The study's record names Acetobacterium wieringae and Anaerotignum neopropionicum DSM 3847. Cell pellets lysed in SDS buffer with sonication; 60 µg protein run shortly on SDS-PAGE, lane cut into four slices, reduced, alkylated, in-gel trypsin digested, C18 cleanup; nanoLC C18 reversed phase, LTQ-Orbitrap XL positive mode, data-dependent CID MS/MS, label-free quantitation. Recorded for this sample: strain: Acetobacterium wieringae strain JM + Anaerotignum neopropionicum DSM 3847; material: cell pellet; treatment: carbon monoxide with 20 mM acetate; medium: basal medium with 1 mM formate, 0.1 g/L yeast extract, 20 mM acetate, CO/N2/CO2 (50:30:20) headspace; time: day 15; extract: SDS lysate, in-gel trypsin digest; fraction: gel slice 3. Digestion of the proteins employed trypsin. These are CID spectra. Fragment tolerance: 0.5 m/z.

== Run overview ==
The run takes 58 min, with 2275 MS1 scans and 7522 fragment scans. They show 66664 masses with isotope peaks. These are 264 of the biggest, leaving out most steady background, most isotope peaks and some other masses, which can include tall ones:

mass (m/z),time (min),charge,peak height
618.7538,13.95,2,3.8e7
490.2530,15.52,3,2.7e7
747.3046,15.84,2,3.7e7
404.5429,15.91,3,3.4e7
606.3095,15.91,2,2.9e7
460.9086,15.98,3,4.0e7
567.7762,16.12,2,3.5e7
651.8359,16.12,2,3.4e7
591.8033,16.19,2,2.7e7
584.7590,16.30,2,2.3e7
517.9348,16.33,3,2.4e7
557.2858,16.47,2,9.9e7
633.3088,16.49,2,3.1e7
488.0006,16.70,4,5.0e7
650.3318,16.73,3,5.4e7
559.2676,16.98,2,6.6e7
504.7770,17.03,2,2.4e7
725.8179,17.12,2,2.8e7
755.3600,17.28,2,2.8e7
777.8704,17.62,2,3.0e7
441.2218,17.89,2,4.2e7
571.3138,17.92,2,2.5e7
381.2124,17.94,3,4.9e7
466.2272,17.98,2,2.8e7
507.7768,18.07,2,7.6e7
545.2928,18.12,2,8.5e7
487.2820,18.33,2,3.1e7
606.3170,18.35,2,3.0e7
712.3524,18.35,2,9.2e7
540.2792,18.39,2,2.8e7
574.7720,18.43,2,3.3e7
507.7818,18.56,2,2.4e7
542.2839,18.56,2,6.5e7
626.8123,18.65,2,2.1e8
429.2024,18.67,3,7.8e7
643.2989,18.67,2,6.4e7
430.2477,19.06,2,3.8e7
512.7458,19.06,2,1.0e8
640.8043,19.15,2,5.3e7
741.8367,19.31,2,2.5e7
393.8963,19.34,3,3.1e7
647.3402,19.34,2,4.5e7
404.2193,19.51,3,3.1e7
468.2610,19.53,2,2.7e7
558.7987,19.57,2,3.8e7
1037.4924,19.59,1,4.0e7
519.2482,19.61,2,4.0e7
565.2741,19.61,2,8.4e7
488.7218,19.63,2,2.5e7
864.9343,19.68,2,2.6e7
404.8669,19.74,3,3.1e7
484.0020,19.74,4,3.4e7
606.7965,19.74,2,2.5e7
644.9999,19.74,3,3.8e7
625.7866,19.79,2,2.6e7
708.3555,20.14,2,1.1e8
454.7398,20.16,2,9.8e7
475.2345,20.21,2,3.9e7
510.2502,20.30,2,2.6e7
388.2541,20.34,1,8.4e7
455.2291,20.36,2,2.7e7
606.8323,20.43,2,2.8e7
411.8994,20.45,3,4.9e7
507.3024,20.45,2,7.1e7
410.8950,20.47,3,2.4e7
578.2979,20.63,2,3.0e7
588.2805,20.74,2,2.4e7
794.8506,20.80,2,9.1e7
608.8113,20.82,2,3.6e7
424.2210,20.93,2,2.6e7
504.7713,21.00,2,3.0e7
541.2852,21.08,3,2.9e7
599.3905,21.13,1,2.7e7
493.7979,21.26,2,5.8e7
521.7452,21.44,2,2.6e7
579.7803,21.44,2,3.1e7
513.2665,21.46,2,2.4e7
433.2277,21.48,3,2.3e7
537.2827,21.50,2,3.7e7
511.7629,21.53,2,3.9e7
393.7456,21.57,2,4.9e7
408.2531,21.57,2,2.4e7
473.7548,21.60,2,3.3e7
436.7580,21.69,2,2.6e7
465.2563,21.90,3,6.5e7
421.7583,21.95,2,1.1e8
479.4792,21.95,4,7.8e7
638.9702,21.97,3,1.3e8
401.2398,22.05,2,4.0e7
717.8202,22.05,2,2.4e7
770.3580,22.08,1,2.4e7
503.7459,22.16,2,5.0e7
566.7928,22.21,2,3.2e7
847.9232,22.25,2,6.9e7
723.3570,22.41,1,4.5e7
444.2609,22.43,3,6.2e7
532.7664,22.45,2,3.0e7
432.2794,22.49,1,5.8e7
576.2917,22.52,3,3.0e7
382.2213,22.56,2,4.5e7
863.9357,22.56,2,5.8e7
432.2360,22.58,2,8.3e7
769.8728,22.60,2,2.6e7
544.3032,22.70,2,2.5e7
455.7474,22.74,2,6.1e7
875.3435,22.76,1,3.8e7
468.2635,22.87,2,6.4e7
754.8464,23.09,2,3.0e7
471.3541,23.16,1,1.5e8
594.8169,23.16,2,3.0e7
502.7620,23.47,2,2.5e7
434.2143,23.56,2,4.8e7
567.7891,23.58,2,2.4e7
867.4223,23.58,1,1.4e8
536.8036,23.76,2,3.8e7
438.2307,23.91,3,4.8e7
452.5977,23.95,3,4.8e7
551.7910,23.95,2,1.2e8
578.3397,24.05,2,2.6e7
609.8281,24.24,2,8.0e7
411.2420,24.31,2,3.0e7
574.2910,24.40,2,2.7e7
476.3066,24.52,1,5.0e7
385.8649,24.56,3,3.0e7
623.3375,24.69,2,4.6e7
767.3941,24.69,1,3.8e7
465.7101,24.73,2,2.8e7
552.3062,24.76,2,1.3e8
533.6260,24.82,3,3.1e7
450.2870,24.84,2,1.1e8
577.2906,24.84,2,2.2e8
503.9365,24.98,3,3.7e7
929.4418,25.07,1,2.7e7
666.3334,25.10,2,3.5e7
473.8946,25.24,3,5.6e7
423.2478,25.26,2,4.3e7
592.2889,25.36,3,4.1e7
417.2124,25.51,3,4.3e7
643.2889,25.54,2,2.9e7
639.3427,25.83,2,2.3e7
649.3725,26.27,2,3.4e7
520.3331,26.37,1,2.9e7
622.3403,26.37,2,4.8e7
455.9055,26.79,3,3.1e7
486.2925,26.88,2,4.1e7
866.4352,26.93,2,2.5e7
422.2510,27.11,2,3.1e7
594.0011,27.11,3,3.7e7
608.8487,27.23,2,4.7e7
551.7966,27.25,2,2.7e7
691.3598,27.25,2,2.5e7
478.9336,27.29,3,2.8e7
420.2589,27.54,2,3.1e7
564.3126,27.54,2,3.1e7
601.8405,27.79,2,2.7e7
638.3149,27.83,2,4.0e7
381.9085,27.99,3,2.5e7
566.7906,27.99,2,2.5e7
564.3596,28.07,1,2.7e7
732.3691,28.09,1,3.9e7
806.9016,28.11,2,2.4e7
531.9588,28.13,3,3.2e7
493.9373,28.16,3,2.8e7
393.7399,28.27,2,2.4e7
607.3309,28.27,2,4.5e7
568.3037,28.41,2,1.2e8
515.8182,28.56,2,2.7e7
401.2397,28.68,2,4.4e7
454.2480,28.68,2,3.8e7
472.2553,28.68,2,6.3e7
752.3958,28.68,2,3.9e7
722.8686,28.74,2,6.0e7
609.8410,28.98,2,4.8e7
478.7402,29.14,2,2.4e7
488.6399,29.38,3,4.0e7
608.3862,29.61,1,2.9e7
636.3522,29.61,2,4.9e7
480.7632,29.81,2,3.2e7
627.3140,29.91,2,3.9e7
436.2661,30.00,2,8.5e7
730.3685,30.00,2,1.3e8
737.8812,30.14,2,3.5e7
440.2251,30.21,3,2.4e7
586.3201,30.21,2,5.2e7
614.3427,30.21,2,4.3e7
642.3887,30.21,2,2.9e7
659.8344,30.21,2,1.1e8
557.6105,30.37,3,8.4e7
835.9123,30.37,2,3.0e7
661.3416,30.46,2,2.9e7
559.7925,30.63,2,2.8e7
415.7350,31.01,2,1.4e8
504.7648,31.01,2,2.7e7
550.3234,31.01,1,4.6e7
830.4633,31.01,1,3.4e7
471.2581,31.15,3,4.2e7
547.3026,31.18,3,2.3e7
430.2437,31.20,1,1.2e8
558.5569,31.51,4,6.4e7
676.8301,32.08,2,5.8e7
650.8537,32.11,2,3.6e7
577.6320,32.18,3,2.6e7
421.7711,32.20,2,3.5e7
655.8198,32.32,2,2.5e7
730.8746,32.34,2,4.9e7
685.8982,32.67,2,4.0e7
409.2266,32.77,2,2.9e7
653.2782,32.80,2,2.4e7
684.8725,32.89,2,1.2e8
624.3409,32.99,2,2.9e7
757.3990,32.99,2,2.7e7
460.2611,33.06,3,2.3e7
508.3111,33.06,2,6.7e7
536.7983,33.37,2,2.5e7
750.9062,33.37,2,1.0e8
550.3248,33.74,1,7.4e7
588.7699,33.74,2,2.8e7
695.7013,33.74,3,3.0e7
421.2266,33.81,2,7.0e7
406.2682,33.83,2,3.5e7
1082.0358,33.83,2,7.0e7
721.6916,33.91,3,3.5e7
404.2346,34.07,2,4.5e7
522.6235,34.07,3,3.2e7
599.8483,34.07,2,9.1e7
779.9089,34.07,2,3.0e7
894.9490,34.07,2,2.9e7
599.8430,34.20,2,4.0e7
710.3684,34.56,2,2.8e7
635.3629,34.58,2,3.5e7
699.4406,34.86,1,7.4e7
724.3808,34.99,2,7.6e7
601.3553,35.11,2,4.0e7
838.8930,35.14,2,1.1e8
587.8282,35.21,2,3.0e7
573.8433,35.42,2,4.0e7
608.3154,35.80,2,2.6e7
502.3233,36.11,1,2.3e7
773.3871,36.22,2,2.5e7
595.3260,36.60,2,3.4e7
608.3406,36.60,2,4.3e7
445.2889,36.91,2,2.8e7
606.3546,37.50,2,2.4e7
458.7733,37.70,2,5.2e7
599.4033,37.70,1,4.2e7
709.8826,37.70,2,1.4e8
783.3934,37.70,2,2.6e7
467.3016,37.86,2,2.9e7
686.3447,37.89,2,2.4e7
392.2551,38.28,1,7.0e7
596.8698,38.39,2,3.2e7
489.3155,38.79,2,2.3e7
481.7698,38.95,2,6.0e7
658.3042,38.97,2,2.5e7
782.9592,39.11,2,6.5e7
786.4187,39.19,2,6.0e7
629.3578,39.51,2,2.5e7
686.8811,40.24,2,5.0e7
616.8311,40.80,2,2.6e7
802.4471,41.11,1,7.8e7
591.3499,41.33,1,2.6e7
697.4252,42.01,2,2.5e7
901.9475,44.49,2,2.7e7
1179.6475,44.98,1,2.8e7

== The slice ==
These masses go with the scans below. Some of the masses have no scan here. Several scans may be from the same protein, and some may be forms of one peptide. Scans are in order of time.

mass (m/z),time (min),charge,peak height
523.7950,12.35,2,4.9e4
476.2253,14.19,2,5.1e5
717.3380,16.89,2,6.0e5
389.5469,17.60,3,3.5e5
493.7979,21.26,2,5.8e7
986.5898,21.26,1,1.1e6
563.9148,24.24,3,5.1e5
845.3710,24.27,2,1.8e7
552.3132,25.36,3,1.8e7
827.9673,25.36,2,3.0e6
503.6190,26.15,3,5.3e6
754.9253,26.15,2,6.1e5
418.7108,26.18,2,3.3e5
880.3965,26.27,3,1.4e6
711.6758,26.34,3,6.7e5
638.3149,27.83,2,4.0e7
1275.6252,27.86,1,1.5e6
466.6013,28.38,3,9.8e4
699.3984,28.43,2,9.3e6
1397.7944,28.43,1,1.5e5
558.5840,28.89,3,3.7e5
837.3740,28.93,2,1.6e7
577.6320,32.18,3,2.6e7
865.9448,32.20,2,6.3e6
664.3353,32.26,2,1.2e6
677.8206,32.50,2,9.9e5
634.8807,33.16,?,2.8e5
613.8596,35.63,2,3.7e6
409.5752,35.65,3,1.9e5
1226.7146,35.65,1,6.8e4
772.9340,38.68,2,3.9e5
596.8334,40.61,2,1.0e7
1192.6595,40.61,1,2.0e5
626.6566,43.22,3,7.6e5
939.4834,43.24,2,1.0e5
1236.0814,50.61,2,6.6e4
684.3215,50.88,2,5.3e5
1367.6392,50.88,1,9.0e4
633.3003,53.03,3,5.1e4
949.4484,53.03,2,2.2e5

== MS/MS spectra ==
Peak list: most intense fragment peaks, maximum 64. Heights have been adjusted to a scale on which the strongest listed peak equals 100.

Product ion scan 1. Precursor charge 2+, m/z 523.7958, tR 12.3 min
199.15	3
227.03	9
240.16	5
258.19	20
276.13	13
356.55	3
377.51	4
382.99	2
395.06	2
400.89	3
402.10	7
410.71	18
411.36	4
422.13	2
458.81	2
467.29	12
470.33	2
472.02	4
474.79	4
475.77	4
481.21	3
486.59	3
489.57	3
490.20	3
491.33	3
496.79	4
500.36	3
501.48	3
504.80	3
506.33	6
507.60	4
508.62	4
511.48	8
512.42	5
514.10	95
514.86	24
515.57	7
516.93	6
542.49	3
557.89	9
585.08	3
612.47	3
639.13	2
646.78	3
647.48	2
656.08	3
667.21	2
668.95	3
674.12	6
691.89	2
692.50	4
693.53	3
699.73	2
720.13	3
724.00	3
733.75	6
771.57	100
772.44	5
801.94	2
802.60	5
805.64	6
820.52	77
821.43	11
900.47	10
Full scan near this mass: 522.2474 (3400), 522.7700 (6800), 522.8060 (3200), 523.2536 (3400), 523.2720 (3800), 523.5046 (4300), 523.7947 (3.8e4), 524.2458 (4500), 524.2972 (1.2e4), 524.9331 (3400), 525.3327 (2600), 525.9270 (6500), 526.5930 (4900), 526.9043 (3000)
Proposed sequence: IISSVRDEK
Probability: 0.99
Source protein: Flavin reductase (FXB42_07425, A0A5D0WNT1, Acetobacterium wieringae)
Explained peaks:
| m/z | ion |
|---|---|
| 276.13 | y2 +EK |
| 820.52 | y7 |
| 410.71 | y7++ |
| 467.29 | y8++ +I |
| 227.03 | b2 +II |
| 500.36 | b5 +SSV |
| 771.57 | b7 +RD |
| 900.47 | b8 +E |
| 258.19 | y2-H2O |
| 199.15 | a2 |
| 772.44 | b7 M+1 |
| 821.43 | y7 M+1 |

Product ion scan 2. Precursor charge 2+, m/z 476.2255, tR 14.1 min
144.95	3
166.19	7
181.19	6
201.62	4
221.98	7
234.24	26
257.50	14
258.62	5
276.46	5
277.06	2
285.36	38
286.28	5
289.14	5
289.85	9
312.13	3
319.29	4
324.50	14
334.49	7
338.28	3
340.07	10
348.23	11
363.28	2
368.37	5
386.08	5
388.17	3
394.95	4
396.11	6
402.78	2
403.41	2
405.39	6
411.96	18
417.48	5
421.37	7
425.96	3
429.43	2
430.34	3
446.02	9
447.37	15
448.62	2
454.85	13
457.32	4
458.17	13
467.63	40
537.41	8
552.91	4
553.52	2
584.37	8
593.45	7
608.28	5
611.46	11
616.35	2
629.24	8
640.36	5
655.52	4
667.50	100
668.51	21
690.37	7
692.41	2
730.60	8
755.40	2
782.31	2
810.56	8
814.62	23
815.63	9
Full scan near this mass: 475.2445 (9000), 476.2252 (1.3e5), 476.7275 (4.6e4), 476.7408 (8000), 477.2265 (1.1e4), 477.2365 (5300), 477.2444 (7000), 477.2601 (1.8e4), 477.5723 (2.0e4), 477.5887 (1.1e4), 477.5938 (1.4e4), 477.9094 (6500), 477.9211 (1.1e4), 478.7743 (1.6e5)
Proposed sequence: HFGYQSGR
Probability: 0.30
Next best: other (0.70)
Source protein: Flavin reductase (FXB42_07425, A0A5D0WNT1, Acetobacterium wieringae), if the peptide is right
Explained peaks:
| m/z | ion |
|---|---|
| 319.29 | y3 +SGR |
| 447.37 | y4 +Q |
| 667.50 | y6 +GY |
| 814.62 | y7 +F |
| 285.36 | b2 +HF |
| 429.43 | y4-H2O |
| 430.34 | y4-NH3 |
| 593.45 | y5-NH3 |
| 324.50 | b3-H2O |
| 616.35 | b5-NH3 |
| 257.50 | a2 |
| 467.63 | precursor-H2O++ |
| 668.51 | y6 M+1 |
| 815.63 | y7 M+1 |

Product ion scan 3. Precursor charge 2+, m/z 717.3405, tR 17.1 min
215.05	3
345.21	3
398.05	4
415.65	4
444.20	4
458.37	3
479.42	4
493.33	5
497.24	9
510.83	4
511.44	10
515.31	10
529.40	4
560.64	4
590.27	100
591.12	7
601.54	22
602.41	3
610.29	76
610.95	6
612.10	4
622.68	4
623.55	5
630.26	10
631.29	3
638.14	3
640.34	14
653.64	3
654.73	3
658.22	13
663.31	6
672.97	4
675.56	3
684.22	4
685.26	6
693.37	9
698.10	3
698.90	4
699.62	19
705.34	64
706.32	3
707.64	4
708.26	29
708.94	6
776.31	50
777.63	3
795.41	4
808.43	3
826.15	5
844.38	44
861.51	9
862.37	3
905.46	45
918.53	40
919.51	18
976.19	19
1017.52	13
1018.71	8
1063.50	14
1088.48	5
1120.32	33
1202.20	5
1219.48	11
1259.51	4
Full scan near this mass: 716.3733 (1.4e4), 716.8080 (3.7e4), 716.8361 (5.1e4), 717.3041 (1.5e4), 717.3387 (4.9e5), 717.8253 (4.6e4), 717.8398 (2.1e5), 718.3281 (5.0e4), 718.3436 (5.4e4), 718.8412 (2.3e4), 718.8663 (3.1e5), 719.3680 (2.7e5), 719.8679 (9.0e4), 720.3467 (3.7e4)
Proposed sequence: TIVGSAEADPM[+15.9949]NGR
Probability: 0.99
Source protein: Transcription elongation factor GreA (greA_1, A0A136WI37, Anaerotignum neopropionicum)
Explained peaks:
| m/z | ion |
|---|---|
| 493.33 | y4 |
| 590.27 | y5 +P |
| 705.34 | y6 +D |
| 776.31 | y7 +A |
| 905.46 | y8 +E |
| 976.19 | y9 +A |
| 1063.50 | y10 +S |
| 1120.32 | y11 +G |
| 1219.48 | y12 +V |
| 610.29 | y12++ |
| 458.37 | b5 |
| 529.40 | b6 +A |
| 658.22 | b7 +E |
| 844.38 | b9 +AD |
| 1088.48 | b11 +PM[+15.9949] |
| 1259.51 | b13 +NG |
| 601.54 | y12-H2O++ |
| 511.44 | b6-H2O |
| 640.34 | b7-H2O |
| 630.26 | a7 |
| 708.26 | precursor-H2O++ |
| 591.12 | y5 M+1 |
| 706.32 | y6 M+1 |

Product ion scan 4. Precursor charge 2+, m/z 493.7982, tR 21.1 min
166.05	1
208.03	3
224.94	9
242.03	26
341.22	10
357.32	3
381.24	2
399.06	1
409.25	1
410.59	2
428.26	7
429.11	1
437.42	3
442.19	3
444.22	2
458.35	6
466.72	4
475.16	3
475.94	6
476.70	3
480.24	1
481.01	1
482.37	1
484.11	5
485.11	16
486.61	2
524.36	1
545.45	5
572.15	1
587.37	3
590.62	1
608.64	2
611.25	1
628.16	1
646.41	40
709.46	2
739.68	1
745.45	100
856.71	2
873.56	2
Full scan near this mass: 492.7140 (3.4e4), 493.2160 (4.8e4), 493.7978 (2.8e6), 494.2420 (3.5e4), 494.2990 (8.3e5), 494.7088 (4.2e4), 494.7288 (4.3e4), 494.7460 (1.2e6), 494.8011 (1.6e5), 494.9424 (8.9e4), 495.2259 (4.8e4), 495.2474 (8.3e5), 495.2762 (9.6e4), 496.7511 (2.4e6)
Proposed sequence: IQVTSTPLK
Probability: 0.99
Source protein: Flavin reductase (FXB42_07425, A0A5D0WNT1, Acetobacterium wieringae)
Explained peaks:
| m/z | ion |
|---|---|
| 357.32 | y3 +PLK |
| 458.35 | y4 +T |
| 545.45 | y5 +S |
| 646.41 | y6 +T |
| 745.45 | y7 +V |
| 437.42 | y8++ +Q |
| 242.03 | b2 +IQ |
| 341.22 | b3 +V |
| 442.19 | b4 +T |
| 428.26 | y8-H2O++ |
| 224.94 | b2-NH3 |
| 485.11 | precursor-H2O++ |

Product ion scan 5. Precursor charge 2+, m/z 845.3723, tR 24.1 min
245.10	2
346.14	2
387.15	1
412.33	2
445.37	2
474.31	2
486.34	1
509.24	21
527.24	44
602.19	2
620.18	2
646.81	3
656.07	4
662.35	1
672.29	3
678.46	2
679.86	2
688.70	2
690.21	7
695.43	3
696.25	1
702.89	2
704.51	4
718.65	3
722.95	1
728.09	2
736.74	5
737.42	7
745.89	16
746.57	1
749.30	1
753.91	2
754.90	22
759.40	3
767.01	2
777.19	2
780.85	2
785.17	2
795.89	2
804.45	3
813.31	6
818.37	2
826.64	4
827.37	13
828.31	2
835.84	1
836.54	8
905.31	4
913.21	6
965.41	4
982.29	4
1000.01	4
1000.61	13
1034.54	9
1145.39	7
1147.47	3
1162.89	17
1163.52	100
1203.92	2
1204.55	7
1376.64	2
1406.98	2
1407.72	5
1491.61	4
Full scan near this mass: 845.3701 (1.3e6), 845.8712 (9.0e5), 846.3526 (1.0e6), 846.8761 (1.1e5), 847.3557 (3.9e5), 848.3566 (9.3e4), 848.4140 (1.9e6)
Proposed sequence: VVDGDGFSKEEPM[+15.9949]TY
Probability: 0.99
Source protein: Flavin reductase (FXB42_07425, A0A5D0WNT1, Acetobacterium wieringae)
Explained peaks:
| m/z | ion |
|---|---|
| 527.24 | y4 |
| 1000.61 | y8 |
| 1147.47 | y9 +F |
| 1204.55 | y10 +G |
| 1376.64 | y12 +GD |
| 795.89 | y14++ +VD |
| 690.21 | b7 |
| 777.19 | b8 +S |
| 905.31 | b9 +K |
| 1034.54 | b10 +E |
| 1163.52 | b11 +E |
| 1407.72 | b13 +PM[+15.9949] |
| 754.90 | b14++ +T |
| 509.24 | y4-H2O |
| 672.29 | b7-H2O |
| 759.40 | b8-H2O |
| 1145.39 | b11-H2O |
| 836.54 | precursor-H2O++ |

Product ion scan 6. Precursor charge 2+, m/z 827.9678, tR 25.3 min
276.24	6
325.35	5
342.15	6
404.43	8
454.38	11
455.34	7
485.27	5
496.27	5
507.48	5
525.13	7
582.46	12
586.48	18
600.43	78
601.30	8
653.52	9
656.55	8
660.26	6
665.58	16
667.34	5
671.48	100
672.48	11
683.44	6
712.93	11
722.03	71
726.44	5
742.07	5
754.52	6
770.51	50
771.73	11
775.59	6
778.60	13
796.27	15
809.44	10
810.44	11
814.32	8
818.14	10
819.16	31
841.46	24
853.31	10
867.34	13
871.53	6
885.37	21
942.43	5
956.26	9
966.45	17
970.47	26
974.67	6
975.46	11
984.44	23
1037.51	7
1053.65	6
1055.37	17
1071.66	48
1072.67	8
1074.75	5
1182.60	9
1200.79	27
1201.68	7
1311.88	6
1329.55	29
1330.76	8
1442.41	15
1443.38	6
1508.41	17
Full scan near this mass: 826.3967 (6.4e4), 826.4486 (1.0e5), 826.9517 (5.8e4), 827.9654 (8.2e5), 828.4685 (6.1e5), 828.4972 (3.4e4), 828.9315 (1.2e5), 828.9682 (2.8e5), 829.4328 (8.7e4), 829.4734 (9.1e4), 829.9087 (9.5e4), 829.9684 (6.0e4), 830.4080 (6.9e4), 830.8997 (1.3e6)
Proposed sequence: VLIEETEAVAPVKEK
Probability: 0.99
Source protein: Flavin reductase (FXB42_07425, A0A5D0WNT1, Acetobacterium wieringae)
Explained peaks:
| m/z | ion |
|---|---|
| 276.24 | y2 +EK |
| 600.43 | y5 +PVK |
| 671.48 | y6 +A |
| 770.51 | y7 +V |
| 841.46 | y8 +A |
| 970.47 | y9 +E |
| 1071.66 | y10 +T |
| 1200.79 | y11 +E |
| 1329.55 | y12 +E |
| 665.58 | y12++ |
| 722.03 | y13++ +I |
| 778.60 | y14++ +L |
| 814.32 | b7 |
| 885.37 | b8 +A |
| 984.44 | b9 +V |
| 1055.37 | b10 +A |
| 485.27 | y4-H2O |
| 1053.65 | y10-H2O |
| 1182.60 | y11-H2O |
| 712.93 | y13-H2O++ |
| 667.34 | b6-H2O |
| 796.27 | b7-H2O |
| 867.34 | b8-H2O |
| 966.45 | b9-H2O |
| 1037.51 | b10-H2O |
| 819.16 | precursor-H2O++ |
| 601.30 | y5 M+1 |
| 672.48 | y6 M+1 |
| 1072.67 | y10 M+1 |
| 1201.68 | y11 M+1 |

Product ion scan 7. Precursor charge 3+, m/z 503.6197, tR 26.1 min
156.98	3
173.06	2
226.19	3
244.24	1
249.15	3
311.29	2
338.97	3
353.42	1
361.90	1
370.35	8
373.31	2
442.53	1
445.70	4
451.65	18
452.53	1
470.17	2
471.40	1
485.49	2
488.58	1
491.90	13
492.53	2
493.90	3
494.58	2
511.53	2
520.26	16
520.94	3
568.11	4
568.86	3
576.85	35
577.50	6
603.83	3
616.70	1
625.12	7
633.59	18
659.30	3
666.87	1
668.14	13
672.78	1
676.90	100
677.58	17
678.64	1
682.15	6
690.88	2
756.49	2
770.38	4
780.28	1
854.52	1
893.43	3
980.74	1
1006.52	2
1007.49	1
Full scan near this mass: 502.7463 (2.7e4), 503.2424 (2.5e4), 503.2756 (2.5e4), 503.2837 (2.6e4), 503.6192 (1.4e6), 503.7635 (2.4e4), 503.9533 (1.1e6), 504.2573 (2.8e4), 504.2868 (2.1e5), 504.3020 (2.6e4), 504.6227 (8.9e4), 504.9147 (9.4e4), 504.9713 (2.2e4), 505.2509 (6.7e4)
Proposed sequence: GVSILGKDNHDLIK
Probability: 0.99
Source protein: Flavin reductase (FXB42_07425, A0A5D0WNT1, Acetobacterium wieringae)
Explained peaks:
| m/z | ion |
|---|---|
| 373.31 | y3 +LIK |
| 370.35 | y6++ +NHD |
| 491.90 | y8++ +KD |
| 520.26 | y9++ +G |
| 576.85 | y10++ +L |
| 633.59 | y11++ +I |
| 676.90 | y12++ +S |
| 451.65 | y12+++ |
| 156.98 | b2 +GV |
| 770.38 | b8 |
| 668.14 | y12-H2O++ or y12-NH3++ |

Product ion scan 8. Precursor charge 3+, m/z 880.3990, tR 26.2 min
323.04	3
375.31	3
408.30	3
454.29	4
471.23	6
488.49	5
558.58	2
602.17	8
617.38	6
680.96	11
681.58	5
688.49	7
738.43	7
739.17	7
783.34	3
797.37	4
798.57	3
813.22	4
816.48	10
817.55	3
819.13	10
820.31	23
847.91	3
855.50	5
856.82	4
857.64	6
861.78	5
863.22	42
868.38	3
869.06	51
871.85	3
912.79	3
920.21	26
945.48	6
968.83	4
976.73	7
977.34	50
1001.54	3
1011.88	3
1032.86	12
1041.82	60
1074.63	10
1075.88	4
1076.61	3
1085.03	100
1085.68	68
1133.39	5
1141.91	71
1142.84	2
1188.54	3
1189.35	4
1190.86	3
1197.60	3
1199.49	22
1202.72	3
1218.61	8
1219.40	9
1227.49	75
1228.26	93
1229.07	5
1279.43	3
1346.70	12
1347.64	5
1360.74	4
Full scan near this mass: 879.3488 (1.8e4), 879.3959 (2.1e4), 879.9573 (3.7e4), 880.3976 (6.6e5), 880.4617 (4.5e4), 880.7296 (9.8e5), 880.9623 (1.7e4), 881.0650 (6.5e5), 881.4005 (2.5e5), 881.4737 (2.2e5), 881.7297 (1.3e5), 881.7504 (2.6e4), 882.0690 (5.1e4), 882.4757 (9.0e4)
Proposed sequence: GQGDLSENAEYDSAKEEQAEIEAR
Probability: 0.99
Source protein: Transcription elongation factor GreA (greA_1, A0A136WI37, Anaerotignum neopropionicum)
Explained peaks:
| m/z | ion |
|---|---|
| 375.31 | y3 +EAR |
| 488.49 | y4 +I |
| 617.38 | y5 +E |
| 688.49 | y6 +A |
| 816.48 | y7 +Q |
| 945.48 | y8 +E |
| 1074.63 | y9 +E |
| 1202.72 | y10 +K |
| 602.17 | y10++ |
| 1360.74 | y12 +SA |
| 680.96 | y12++ |
| 738.43 | y13++ +D |
| 820.31 | y14++ +Y |
| 920.21 | y16++ +AE |
| 977.34 | y17++ +N |
| 1041.82 | y18++ +E |
| 1085.03 | y19++ +S |
| 1141.91 | y20++ +L |
| 1199.49 | y21++ +D |
| 1227.49 | y22++ +G |
| 819.13 | y22+++ |
| 471.23 | b5 |
| 1001.54 | b10 |
| 847.91 | b16++ |
| 976.73 | b18++ +EQ |
| 1197.60 | b22++ |
| 1218.61 | y22-H2O++ |
| 1032.86 | y18-H2O++ or y18-NH3++ |
| 817.55 | y7 M+1 |

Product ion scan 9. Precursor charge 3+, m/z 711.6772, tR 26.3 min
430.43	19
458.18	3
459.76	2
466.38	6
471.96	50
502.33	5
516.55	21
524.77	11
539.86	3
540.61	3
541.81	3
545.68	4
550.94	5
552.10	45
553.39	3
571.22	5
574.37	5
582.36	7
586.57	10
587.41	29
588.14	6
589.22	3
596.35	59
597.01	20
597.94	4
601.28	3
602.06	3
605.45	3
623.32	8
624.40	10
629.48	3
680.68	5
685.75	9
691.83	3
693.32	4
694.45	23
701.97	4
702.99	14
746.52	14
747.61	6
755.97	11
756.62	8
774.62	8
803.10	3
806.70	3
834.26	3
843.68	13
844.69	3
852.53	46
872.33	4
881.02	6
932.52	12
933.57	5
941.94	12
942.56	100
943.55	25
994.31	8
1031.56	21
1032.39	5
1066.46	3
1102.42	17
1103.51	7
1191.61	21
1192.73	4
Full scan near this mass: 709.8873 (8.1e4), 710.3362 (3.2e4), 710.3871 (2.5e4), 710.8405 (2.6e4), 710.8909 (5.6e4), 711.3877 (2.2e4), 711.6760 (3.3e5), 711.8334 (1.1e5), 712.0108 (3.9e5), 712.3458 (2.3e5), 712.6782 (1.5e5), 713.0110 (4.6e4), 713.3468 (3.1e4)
Proposed sequence: IHVGDTPPDVC[+57.0215]PVC[+57.0215]GVGPEK
Probability: 0.99
Source protein: Flavin reductase (FXB42_07425, A0A5D0WNT1, Acetobacterium wieringae)
Explained peaks:
| m/z | ion |
|---|---|
| 430.43 | y4 |
| 586.57 | y6 +GV |
| 746.52 | y7 +C[+57.0215] |
| 942.56 | y9 +PV |
| 471.96 | y9++ |
| 1102.42 | y10 +C[+57.0215] |
| 552.10 | y10++ |
| 755.97 | y14++ |
| 806.70 | y15++ +T |
| 941.94 | y18++ +VGD |
| 623.32 | b6 |
| 932.52 | b9 +PPD |
| 1031.56 | b10 +V |
| 516.55 | b10++ |
| 1191.61 | b11 +C[+57.0215] |
| 596.35 | b11++ |
| 694.45 | b13++ +PV |
| 774.62 | b14++ +C[+57.0215] |
| 803.10 | b15++ +G |
| 852.53 | b16++ +V |
| 881.02 | b17++ +G |
| 994.31 | b19++ +PE |
| 605.45 | b6-H2O |
| 587.41 | b11-H2O++ |
| 843.68 | b16-H2O++ |
| 747.61 | y7 M+1 |
| 933.57 | b9 M+1 |
| 943.55 | y9 M+1 |
| 1032.39 | b10 M+1 |
| 1103.51 | y10 M+1 |
| 1192.73 | b11 M+1 |

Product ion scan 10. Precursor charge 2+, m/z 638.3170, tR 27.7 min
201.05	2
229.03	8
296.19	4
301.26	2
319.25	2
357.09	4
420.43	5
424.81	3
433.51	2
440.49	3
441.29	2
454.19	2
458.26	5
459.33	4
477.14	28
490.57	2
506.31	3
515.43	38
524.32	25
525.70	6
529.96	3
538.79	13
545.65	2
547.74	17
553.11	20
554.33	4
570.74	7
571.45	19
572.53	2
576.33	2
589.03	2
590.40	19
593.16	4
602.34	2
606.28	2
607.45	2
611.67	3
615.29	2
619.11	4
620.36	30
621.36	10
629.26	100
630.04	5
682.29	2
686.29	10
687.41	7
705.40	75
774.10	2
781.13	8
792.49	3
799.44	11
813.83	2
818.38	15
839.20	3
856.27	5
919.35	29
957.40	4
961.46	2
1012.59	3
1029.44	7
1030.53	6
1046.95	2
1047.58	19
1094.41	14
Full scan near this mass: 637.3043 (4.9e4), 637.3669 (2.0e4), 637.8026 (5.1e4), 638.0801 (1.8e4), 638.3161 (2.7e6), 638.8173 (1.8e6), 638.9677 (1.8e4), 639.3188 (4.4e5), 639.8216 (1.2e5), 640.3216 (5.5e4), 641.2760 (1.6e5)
Proposed sequence: VEQTIDLGTHY
Probability: 0.99
Source protein: Flavin reductase (FXB42_07425, A0A5D0WNT1, Acetobacterium wieringae)
Explained peaks:
| m/z | ion |
|---|---|
| 319.25 | y2 +HY |
| 477.14 | y4 +GT |
| 590.40 | y5 +L |
| 705.40 | y6 +D |
| 818.38 | y7 +I |
| 919.35 | y8 +T |
| 1047.58 | y9 +Q |
| 524.32 | y9++ |
| 229.03 | b2 +VE |
| 357.09 | b3 +Q |
| 458.26 | b4 +T |
| 571.45 | b5 +I |
| 686.29 | b6 +D |
| 799.44 | b7 +L |
| 856.27 | b8 +G |
| 957.40 | b9 +T |
| 1094.41 | b10 +H |
| 547.74 | b10++ |
| 1029.44 | y9-H2O |
| 515.43 | y9-H2O++ |
| 553.11 | b5-H2O |
| 201.05 | a2 |
| 629.26 | precursor-H2O++ |
| 572.53 | b5 M+1 |

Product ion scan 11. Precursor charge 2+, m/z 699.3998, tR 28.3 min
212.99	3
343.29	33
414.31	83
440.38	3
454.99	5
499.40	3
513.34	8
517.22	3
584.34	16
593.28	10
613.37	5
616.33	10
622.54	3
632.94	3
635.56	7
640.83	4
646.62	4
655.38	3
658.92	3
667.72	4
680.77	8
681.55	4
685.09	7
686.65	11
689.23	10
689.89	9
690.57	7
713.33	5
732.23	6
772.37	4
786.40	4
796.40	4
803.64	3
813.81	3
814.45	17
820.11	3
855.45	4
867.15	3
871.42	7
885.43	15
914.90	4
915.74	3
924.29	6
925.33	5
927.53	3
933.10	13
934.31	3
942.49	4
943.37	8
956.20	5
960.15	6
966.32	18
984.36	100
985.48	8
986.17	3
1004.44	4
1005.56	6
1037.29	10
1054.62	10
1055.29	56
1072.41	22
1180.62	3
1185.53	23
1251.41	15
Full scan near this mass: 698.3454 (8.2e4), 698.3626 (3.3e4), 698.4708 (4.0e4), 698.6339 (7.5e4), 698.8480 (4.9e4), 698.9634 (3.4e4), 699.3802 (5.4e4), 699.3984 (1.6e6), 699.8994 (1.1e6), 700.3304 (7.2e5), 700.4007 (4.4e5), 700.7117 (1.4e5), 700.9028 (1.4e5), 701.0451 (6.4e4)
Against scan 6, this peptide measures about 257.14 Da lighter. The peaks in common include that scan's b8, b9 and b10. Moved by the same mass: that scan's y5 to 343.29 (y3 here), y6 to 414.31 (y4 here), y7 to 513.34 (y5 here), y9 to 713.33 (y7 here), y11 to 943.37 (y9 here).
Proposed sequence: VLIEETEAVAPVK
Probability: 0.99
Source protein: Flavin reductase (FXB42_07425, A0A5D0WNT1, Acetobacterium wieringae)
Explained peaks:
| m/z | ion |
|---|---|
| 343.29 | y3 +PVK |
| 414.31 | y4 +A |
| 513.34 | y5 +V |
| 713.33 | y7 +EA |
| 943.37 | y9 +ET |
| 1072.41 | y10 +E |
| 1185.53 | y11 +I |
| 593.28 | y11++ |
| 212.99 | b2 +VL |
| 885.43 | b8 |
| 984.36 | b9 +V |
| 1055.29 | b10 +A |
| 1251.41 | b12 +PV |
| 1054.62 | y10-H2O |
| 966.32 | b9-H2O |
| 786.40 | a7 |
| 584.34 | b5 or y6 |
| 814.45 | y8 or b7 |
| 985.48 | b9 M+1 |

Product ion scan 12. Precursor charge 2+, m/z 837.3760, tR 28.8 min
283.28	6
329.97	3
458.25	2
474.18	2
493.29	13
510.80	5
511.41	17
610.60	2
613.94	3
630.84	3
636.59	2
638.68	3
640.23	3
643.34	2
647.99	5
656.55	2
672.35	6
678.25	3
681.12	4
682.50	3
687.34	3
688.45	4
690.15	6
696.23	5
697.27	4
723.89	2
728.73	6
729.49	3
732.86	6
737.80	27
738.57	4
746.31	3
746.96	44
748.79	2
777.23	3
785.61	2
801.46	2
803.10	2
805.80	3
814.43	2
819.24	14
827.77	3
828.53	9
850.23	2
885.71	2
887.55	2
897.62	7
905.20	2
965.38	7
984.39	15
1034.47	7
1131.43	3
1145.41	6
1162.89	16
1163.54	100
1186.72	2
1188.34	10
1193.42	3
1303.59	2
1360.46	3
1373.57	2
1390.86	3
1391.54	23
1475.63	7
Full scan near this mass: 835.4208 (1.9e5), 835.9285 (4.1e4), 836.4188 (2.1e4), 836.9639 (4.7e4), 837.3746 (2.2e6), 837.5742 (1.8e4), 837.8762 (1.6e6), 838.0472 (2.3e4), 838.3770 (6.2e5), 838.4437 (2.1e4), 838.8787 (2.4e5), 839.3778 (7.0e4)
Against scan 5, this peptide measures about 15.99 Da lighter. Shared peaks include scan 5's b7, b8, b10 and b11. Moved by the same mass, divided by the ion's charge: scan 5's b13 to 1391.54, b14++ to 746.96, y4 to 511.41, y8 to 984.39, y9 to 1131.43.
Proposed sequence: VVDGDGFSKEEPMTY
Probability: 0.99
Source protein: Flavin reductase (FXB42_07425, A0A5D0WNT1, Acetobacterium wieringae)
Explained peaks:
| m/z | ion |
|---|---|
| 283.28 | y2 +TY |
| 511.41 | y4 +PM |
| 640.23 | y5 +E |
| 984.39 | y8 +SKE |
| 1131.43 | y9 +F |
| 1188.34 | y10 +G |
| 1303.59 | y11 +D |
| 1360.46 | y12 +G |
| 690.15 | b7 |
| 777.23 | b8 +S |
| 1034.47 | b10 +KE |
| 1163.54 | b11 +E |
| 1391.54 | b13 +PM |
| 746.96 | b14++ +T |
| 672.35 | b7-H2O |
| 887.55 | b9-H2O |
| 1145.41 | b11-H2O |
| 1373.57 | b13-H2O |
| 828.53 | precursor-H2O++ |

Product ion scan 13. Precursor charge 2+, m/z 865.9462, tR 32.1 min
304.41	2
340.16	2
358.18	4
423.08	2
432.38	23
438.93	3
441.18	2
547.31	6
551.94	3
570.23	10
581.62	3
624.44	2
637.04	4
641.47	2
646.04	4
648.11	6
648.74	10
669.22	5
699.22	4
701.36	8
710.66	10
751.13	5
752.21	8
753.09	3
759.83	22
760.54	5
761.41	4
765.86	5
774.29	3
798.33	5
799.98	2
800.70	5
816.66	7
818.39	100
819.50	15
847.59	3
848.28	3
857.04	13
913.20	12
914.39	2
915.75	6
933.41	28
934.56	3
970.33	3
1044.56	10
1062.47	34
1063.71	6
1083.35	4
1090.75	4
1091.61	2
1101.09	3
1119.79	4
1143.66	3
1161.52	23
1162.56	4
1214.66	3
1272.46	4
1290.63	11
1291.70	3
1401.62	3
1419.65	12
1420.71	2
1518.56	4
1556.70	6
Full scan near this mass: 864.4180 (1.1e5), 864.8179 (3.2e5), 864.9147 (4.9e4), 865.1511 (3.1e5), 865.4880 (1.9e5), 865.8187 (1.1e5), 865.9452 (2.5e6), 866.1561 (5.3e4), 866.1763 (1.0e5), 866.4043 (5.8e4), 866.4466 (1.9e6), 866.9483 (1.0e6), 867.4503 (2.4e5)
Proposed sequence: VLVEEVEDGLTDKER
Probability: 0.99
Source protein: Flavin reductase (FXB42_07425, A0A5D0WNT1, Acetobacterium wieringae)
Explained peaks:
| m/z | ion |
|---|---|
| 432.38 | y3 +KER |
| 547.31 | y4 +D |
| 761.41 | y6 +LT |
| 818.39 | y7 +G |
| 933.41 | y8 +D |
| 1062.47 | y9 +E |
| 1161.52 | y10 +V |
| 1290.63 | y11 +E |
| 1419.65 | y12 +E |
| 710.66 | y12++ |
| 759.83 | y13++ +V |
| 441.18 | b4 |
| 570.23 | b5 +E |
| 669.22 | b6 +V |
| 798.33 | b7 +E |
| 970.33 | b9 +DG |
| 1556.70 | b14 |
| 1401.62 | y12-H2O |
| 857.04 | precursor-H2O++ |
| 819.50 | y7 M+1 |
| 934.56 | y8 M+1 |
| 1162.56 | y10 M+1 |
| 1291.70 | y11 M+1 |
| 1420.71 | y12 M+1 |

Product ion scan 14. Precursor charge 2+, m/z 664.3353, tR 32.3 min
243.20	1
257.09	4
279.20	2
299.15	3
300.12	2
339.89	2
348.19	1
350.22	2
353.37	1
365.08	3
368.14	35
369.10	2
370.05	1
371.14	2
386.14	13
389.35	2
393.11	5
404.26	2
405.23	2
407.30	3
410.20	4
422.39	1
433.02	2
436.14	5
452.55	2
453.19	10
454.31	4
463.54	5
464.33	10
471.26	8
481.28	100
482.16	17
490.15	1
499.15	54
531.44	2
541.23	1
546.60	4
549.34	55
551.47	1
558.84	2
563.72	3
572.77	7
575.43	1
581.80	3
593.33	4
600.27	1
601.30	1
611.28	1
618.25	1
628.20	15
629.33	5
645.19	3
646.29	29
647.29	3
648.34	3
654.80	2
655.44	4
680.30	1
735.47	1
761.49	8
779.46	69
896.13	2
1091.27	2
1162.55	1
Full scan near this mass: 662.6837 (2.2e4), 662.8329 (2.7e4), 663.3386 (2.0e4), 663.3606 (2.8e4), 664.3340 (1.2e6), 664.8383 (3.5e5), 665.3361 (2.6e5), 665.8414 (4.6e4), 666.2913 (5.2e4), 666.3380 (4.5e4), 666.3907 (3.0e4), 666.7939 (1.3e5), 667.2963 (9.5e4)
Proposed sequence: LHDNISVPGGTAF
Probability: 0.99
Source protein: Glycosyl hydrolase family 98 putative carbohydrate-binding module domain-containing protein (FXB42_00115, A0A5D0WUU6, Acetobacterium wieringae)
Explained peaks:
| m/z | ion |
|---|---|
| 549.34 | y6 |
| 593.33 | b5 |
| 779.46 | b7 +SV |
| 761.49 | b7-H2O |
| 655.44 | precursor-H2O++ |

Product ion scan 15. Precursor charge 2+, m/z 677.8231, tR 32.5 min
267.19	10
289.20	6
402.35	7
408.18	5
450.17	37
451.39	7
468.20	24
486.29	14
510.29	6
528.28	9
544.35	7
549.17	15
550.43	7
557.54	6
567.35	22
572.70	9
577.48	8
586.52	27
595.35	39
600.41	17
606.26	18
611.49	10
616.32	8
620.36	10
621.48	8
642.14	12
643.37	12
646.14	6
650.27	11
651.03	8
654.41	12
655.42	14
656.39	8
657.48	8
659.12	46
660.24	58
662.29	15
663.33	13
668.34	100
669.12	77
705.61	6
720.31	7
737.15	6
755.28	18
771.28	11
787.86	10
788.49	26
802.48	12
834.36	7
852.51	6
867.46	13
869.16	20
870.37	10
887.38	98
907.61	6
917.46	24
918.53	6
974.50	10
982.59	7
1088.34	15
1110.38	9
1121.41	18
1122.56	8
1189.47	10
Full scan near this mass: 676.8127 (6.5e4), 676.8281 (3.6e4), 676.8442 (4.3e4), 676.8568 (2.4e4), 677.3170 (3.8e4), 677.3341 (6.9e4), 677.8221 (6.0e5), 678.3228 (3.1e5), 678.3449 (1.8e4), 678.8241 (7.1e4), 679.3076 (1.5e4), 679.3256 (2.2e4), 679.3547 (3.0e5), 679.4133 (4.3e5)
Proposed sequence: DEKLNGMVSNTF
Probability: 0.99
Source protein: Flavin reductase (FXB42_07425, A0A5D0WNT1, Acetobacterium wieringae)
Explained peaks:
| m/z | ion |
|---|---|
| 267.19 | y2 +TF |
| 567.35 | y5 +VSN |
| 755.28 | y7 +GM |
| 982.59 | y9 +LN |
| 1110.38 | y10 +K |
| 620.36 | y11++ +E |
| 486.29 | b4 |
| 600.41 | b5 +N |
| 657.48 | b6 +G |
| 788.49 | b7 +M |
| 887.38 | b8 +V |
| 974.50 | b9 +S |
| 1088.34 | b10 +N |
| 1189.47 | b11 +T |
| 595.35 | b11++ |
| 450.17 | y4-H2O |
| 549.17 | y5-H2O |
| 550.43 | y5-NH3 |
| 852.51 | y8-NH3 |
| 771.28 | b7-NH3 |
| 468.20 | y4 or b4-H2O |
| 869.16 | y8 or b8-H2O |
| 668.34 | precursor-H2O++ |

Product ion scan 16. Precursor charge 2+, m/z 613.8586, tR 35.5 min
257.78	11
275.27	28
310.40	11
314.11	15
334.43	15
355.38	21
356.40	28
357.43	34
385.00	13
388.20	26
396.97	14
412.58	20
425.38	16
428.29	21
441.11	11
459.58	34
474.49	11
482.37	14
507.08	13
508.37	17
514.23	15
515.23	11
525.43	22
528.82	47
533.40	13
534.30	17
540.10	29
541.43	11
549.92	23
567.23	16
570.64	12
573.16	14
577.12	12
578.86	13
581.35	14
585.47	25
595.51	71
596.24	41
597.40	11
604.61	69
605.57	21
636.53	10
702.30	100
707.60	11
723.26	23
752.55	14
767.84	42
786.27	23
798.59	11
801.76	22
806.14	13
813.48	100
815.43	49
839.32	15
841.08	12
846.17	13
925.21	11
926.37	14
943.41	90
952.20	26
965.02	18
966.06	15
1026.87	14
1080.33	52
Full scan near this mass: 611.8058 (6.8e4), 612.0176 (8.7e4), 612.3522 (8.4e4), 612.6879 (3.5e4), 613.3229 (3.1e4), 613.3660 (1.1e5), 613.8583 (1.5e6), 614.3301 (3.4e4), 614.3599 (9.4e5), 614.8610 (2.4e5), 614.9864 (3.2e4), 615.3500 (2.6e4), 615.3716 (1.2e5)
Proposed sequence: GLIQLDQALQK
Probability: 0.99
Source protein: S8 family serine peptidase (FXB42_08405, A0A5D0WNY3, Acetobacterium wieringae)
Explained peaks:
| m/z | ion |
|---|---|
| 275.27 | y2 +QK |
| 388.20 | y3 +L |
| 702.30 | y6 +DQA |
| 815.43 | y7 +L |
| 943.41 | y8 +Q |
| 528.82 | y9++ +I |
| 585.47 | y10++ +L |
| 525.43 | b5 |
| 839.32 | b8 +DQA |
| 1080.33 | b10 +LQ |
| 604.61 | precursor-H2O++ |

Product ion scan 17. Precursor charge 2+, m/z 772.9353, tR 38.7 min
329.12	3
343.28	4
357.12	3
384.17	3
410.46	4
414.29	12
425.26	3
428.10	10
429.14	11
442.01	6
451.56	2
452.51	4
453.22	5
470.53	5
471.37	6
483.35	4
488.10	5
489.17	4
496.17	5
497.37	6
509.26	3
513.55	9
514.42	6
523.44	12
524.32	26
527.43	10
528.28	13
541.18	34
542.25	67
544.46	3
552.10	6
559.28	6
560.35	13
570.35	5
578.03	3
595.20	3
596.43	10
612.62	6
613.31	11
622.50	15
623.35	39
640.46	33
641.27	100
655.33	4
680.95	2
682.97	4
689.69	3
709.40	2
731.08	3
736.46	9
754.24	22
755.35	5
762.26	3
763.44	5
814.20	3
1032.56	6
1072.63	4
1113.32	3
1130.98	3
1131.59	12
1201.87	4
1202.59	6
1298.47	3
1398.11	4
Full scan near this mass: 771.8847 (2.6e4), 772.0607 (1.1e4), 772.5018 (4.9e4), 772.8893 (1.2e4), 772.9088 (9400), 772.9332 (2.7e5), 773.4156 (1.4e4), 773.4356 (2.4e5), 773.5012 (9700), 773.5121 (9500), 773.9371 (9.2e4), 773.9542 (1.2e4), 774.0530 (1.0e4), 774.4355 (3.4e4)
Compared with scan 11, this peptide measures about 147.07 Da heavier. Shared peaks include scan 11's y3, y4, y5 and y10. Moved by the same mass: scan 11's b8 to 1032.56 (b9 here), b9 to 1131.59 (b10 here), b10 to 1202.59 (b11 here).
Proposed sequence: FVLIEETEAVAPVK
Probability: 0.95
Source protein: Flavin reductase (FXB42_07425, A0A5D0WNT1, Acetobacterium wieringae)
Explained peaks:
| m/z | ion |
|---|---|
| 343.28 | y3 +PVK |
| 414.29 | y4 +A |
| 513.55 | y5 +V |
| 1072.63 | y10 |
| 1032.56 | b9 |
| 1131.59 | b10 +V |
| 1202.59 | b11 +A |

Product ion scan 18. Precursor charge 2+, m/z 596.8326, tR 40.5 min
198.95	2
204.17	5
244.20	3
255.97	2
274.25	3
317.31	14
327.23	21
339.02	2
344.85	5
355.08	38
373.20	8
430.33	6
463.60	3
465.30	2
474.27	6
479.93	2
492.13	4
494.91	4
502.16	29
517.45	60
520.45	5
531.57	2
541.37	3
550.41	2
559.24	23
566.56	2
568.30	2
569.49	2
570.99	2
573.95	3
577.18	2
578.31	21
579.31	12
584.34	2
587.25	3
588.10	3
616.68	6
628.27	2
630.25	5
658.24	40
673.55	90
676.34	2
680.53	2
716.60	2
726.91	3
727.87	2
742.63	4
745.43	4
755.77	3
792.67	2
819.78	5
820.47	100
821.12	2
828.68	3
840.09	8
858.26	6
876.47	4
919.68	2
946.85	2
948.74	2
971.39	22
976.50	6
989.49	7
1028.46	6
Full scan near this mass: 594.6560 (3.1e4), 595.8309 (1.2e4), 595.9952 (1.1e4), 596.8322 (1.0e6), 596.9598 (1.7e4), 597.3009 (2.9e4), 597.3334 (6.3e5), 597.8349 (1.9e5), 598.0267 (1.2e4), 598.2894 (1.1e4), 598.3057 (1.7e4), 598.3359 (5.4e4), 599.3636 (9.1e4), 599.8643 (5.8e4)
Proposed sequence: ESGVFGVSILGK
Probability: 0.99
Source protein: Flavin reductase (FXB42_07425, A0A5D0WNT1, Acetobacterium wieringae)
Explained peaks:
| m/z | ion |
|---|---|
| 204.17 | y2 +GK |
| 317.31 | y3 +L |
| 430.33 | y4 +I |
| 517.45 | y5 +S |
| 673.55 | y7 +GV |
| 820.47 | y8 +F |
| 919.68 | y9 +V |
| 976.50 | y10 +G |
| 274.25 | b3 +ESG |
| 373.20 | b4 +V |
| 520.45 | b5 +F |
| 577.18 | b6 +G |
| 676.34 | b7 +V |
| 876.47 | b9 +SI |
| 989.49 | b10 +L |
| 355.08 | b4-H2O |
| 502.16 | b5-H2O |
| 559.24 | b6-H2O |
| 658.24 | b7-H2O |
| 745.43 | b8-H2O |
| 971.39 | b10-H2O |
| 1028.46 | b11-H2O |

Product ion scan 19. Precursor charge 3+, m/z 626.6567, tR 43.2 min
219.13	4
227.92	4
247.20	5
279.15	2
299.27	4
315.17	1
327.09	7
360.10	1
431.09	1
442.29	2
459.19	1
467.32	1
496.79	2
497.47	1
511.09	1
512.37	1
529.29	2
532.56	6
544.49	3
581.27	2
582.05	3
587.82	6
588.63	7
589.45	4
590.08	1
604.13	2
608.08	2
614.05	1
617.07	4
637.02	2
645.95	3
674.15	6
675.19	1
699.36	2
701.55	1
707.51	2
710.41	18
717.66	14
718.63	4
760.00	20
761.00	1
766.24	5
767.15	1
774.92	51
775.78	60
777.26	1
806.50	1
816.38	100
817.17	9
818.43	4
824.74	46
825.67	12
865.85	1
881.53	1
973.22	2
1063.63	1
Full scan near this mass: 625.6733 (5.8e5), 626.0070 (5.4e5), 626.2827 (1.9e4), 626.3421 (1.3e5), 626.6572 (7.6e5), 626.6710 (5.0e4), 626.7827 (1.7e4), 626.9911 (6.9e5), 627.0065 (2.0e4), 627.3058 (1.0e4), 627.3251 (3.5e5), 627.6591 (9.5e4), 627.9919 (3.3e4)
Relative to scan 13, this peptide measures about 147.07 Da heavier. Shared peaks include that scan's y7, y12++ and y13++. Moved by the same mass: scan 13's b4 to 588.63 (b5 here), b5 to 717.66 (b6 here).
Proposed sequence: FVLVEEVEDGLTDKER
Probability: 0.99
Source protein: Flavin reductase (FXB42_07425, A0A5D0WNT1, Acetobacterium wieringae)
Explained peaks:
| m/z | ion |
|---|---|
| 818.43 | y7 |
| 645.95 | y11++ |
| 710.41 | y12++ +E |
| 760.00 | y13++ +V |
| 247.20 | b2 +FV |
| 588.63 | b5 +LVE |
| 717.66 | b6 +E |
| 219.13 | a2 |
| 816.38 | y14++ or b7 |
| 718.63 | b6 M+1 |

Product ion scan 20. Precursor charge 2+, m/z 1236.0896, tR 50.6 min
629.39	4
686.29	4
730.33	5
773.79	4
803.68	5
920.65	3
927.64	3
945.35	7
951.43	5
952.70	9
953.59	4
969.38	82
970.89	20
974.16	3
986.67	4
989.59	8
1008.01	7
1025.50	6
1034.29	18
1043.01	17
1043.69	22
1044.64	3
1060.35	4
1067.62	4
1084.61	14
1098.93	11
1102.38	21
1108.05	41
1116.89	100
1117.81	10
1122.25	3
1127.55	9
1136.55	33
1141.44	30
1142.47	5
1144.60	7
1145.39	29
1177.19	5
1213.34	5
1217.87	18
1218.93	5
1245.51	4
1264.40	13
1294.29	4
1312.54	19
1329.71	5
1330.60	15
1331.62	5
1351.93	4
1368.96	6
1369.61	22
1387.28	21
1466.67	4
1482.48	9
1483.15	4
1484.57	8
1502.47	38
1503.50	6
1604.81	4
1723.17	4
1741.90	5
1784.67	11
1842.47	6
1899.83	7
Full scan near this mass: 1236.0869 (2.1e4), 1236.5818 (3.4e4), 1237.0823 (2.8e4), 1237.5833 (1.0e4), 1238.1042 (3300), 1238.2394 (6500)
Proposed sequence: DVETALTSTALDLGDPGKDDAFGY
Probability: 0.90
Source protein: S8 family serine peptidase (FXB42_08405, A0A5D0WNY3, Acetobacterium wieringae)
Explained peaks:
| m/z | ion |
|---|---|
| 969.38 | y9 |
| 1141.44 | y11 +GD |
| 1482.48 | y14 +LDL |
| 1741.90 | y17 +STA |
| 629.39 | b6 |
| 730.33 | b7 +T |
| 989.59 | b10 +STA |
| 1102.38 | b11 +L |
| 1330.60 | b13 +DL |
| 1502.47 | b15 +GD |
| 1784.67 | b18 +PGK |
| 1899.83 | b19 +D |
| 1043.69 | b21++ +DA |
| 1116.89 | b22++ +F |
| 1145.39 | b23++ +G |
| 951.43 | y9-H2O |
| 1312.54 | b13-H2O |
| 1484.57 | b15-H2O |
| 1108.05 | b22-H2O++ |
| 1136.55 | b23-H2O++ |
| 1084.61 | b11-H2O or y10 |
| 1369.61 | y13 or b14-H2O |
| 1142.47 | y11 M+1 |
| 1331.62 | b13 M+1 |
| 1503.50 | b15 M+1 |

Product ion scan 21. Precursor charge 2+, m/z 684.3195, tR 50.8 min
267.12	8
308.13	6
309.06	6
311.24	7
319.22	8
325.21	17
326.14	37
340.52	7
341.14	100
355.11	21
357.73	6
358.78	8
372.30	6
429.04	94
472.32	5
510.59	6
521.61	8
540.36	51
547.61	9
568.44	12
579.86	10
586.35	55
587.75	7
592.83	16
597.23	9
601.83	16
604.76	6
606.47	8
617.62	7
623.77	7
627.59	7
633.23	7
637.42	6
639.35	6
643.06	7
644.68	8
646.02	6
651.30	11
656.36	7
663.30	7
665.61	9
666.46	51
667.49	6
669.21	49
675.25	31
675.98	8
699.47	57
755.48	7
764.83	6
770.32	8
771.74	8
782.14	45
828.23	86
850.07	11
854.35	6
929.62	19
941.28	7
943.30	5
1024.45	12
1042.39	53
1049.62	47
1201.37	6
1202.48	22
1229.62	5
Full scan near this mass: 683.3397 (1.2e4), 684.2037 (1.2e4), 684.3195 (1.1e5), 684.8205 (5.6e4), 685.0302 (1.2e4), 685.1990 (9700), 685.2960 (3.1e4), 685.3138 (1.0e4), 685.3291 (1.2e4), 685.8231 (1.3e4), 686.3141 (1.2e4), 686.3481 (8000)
Proposed sequence: TGC[+57.0215]PGLLETLC[+57.0215]F
Probability: 0.99
Source protein: Flavin reductase (FXB42_07425, A0A5D0WNT1, Acetobacterium wieringae)
Explained peaks:
| m/z | ion |
|---|---|
| 326.14 | y2 +C[+57.0215]F |
| 540.36 | y4 +TL |
| 669.21 | y5 +E |
| 782.14 | y6 +L |
| 1049.62 | y9 +PGL |
| 319.22 | b3 +TGC[+57.0215] |
| 586.35 | b6 +PGL |
| 699.47 | b7 +L |
| 828.23 | b8 +E |
| 929.62 | b9 +T |
| 1042.39 | b10 +L |
| 1202.48 | b11 +C[+57.0215] |
| 308.13 | y2-H2O |
| 651.30 | y5-H2O |
| 568.44 | b6-H2O |
| 1024.45 | b10-H2O |
| 675.25 | precursor-H2O++ |

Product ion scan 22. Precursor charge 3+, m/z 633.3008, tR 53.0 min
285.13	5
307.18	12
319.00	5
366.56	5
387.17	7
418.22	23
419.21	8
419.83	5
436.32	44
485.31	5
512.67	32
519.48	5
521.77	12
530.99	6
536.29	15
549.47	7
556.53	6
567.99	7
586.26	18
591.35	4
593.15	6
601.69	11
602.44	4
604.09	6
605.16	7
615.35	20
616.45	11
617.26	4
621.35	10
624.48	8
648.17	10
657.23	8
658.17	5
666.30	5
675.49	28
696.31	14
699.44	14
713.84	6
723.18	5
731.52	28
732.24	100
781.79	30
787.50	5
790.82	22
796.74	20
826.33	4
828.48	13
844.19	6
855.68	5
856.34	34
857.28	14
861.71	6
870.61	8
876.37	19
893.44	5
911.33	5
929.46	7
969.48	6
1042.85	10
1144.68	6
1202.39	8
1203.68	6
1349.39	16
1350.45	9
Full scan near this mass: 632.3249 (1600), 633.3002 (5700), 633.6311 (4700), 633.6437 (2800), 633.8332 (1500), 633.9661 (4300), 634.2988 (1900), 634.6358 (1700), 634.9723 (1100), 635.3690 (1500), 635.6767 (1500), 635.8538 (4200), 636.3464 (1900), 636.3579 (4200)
Compared with scan 21, this peptide measures about 530.26 Da heavier. Shared peaks include scan 21's b3, b6, b7, b8, b9 and b11. Shifted by that mass: scan 21's y2 to 856.34 (y6 here).
Proposed sequence: TGC[+57.0215]PGLLETLC[+57.0215]FLEC[+57.0215]K
Probability: 0.99
Source protein: Flavin reductase (FXB42_07425, A0A5D0WNT1, Acetobacterium wieringae)
Explained peaks:
| m/z | ion |
|---|---|
| 307.18 | y2 +C[+57.0215]K |
| 436.32 | y3 +E |
| 549.47 | y4 +L |
| 696.31 | y5 +F |
| 856.34 | y6 +C[+57.0215] |
| 969.48 | y7 +L |
| 485.31 | y7++ |
| 657.23 | y10++ +LET |
| 790.82 | y13++ +PGL |
| 870.61 | y14++ +C[+57.0215] |
| 319.00 | b3 +TGC[+57.0215] |
| 586.26 | b6 +PGL |
| 699.44 | b7 +L |
| 828.48 | b8 +E |
| 929.46 | b9 +T |
| 521.77 | b10++ +L |
| 1202.39 | b11 +C[+57.0215] |
| 601.69 | b11++ |
| 675.49 | b12++ +F |
| 732.24 | b13++ +L |
| 796.74 | b14++ +E |
| 876.37 | b15++ +C[+57.0215] |
| 418.22 | y3-H2O |
| 591.35 | y9-H2O++ |
| 512.67 | b10-H2O++ |
| 666.30 | b12-H2O++ |
| 787.50 | b14-H2O++ |
| 857.28 | y6 M+1 |

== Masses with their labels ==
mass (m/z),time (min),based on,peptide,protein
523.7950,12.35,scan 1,IISSVRDEK,Flavin reductase (A0A5D0WNT1)
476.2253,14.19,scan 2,HFGYQSGR (only a guess),"Flavin reductase (A0A5D0WNT1), if the peptide is right"
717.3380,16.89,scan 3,TIVGSAEADPM[+15.9949]NGR,Transcription elongation factor GreA (A0A136WI37)
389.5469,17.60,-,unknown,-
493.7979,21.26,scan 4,IQVTSTPLK,Flavin reductase (A0A5D0WNT1)
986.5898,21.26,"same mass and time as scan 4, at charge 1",IQVTSTPLK,Flavin reductase (A0A5D0WNT1)
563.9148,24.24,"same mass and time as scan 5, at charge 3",VVDGDGFSKEEPM[+15.9949]TY,Flavin reductase (A0A5D0WNT1)
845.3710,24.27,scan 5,VVDGDGFSKEEPM[+15.9949]TY,Flavin reductase (A0A5D0WNT1)
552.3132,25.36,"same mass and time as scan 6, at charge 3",VLIEETEAVAPVKEK,Flavin reductase (A0A5D0WNT1)
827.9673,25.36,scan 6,VLIEETEAVAPVKEK,Flavin reductase (A0A5D0WNT1)
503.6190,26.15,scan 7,GVSILGKDNHDLIK,Flavin reductase (A0A5D0WNT1)
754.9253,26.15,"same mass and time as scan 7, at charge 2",GVSILGKDNHDLIK,Flavin reductase (A0A5D0WNT1)
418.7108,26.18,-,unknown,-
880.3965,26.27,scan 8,GQGDLSENAEYDSAKEEQAEIEAR,Transcription elongation factor GreA (A0A136WI37)
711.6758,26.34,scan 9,IHVGDTPPDVC[+57.0215]PVC[+57.0215]GVGPEK,Flavin reductase (A0A5D0WNT1)
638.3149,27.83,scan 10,VEQTIDLGTHY,Flavin reductase (A0A5D0WNT1)
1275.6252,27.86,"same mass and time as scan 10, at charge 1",VEQTIDLGTHY,Flavin reductase (A0A5D0WNT1)
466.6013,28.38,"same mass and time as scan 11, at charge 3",VLIEETEAVAPVK,Flavin reductase (A0A5D0WNT1)
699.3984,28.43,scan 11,VLIEETEAVAPVK,Flavin reductase (A0A5D0WNT1)
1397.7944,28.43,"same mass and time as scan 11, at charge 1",VLIEETEAVAPVK,Flavin reductase (A0A5D0WNT1)
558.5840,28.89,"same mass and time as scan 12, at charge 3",VVDGDGFSKEEPMTY,Flavin reductase (A0A5D0WNT1)
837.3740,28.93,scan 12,VVDGDGFSKEEPMTY,Flavin reductase (A0A5D0WNT1)
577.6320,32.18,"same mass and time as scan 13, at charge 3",VLVEEVEDGLTDKER,Flavin reductase (A0A5D0WNT1)
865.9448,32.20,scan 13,VLVEEVEDGLTDKER,Flavin reductase (A0A5D0WNT1)
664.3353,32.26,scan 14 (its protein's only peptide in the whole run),LHDNISVPGGTAF,Glycosyl hydrolase family 98 putative carbohydrate-binding module domain-containing protein (A0A5D0WUU6) (rests on one peptide)
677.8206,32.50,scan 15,DEKLNGMVSNTF,Flavin reductase (A0A5D0WNT1)
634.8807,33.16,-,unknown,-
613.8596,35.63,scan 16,GLIQLDQALQK,S8 family serine peptidase (A0A5D0WNY3)
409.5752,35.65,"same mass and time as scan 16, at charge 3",GLIQLDQALQK,S8 family serine peptidase (A0A5D0WNY3)
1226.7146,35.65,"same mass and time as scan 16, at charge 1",GLIQLDQALQK,S8 family serine peptidase (A0A5D0WNY3)
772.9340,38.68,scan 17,FVLIEETEAVAPVK,Flavin reductase (A0A5D0WNT1)
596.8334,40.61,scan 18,ESGVFGVSILGK,Flavin reductase (A0A5D0WNT1)
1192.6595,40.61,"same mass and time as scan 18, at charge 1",ESGVFGVSILGK,Flavin reductase (A0A5D0WNT1)
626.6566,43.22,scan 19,FVLVEEVEDGLTDKER,Flavin reductase (A0A5D0WNT1)
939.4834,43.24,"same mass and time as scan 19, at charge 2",FVLVEEVEDGLTDKER,Flavin reductase (A0A5D0WNT1)
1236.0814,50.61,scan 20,DVETALTSTALDLGDPGKDDAFGY,S8 family serine peptidase (A0A5D0WNY3)
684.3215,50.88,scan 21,TGC[+57.0215]PGLLETLC[+57.0215]F,Flavin reductase (A0A5D0WNT1)
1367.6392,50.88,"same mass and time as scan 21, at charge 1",TGC[+57.0215]PGLLETLC[+57.0215]F,Flavin reductase (A0A5D0WNT1)
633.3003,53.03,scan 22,TGC[+57.0215]PGLLETLC[+57.0215]FLEC[+57.0215]K,Flavin reductase (A0A5D0WNT1)
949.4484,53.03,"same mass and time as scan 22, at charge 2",TGC[+57.0215]PGLLETLC[+57.0215]FLEC[+57.0215]K,Flavin reductase (A0A5D0WNT1)

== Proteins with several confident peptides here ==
- Scans 1, 4, 5, 6, 7, 9, 10, 11, 12, 13, 15, 17, 18, 19, 21 and 22: 15 peptides of Flavin reductase (FXB42_07425, A0A5D0WNT1, Acetobacterium wieringae). These scans cover residues 35-50, 60-95, 111-137, 154-172, 195-221 and 227-241 of its 248 residues. Scan 2 may belong here too.
- Scans 3 and 8: 2 peptides of Transcription elongation factor GreA (greA_1, A0A136WI37, Anaerotignum neopropionicum). These scans cover residues 40-63 and 107-120 of its 158 residues.
- Scans 16 and 20: 2 peptides of S8 family serine peptidase (FXB42_08405, A0A5D0WNY3, Acetobacterium wieringae). These scans cover residues 395-429 of its 588 residues.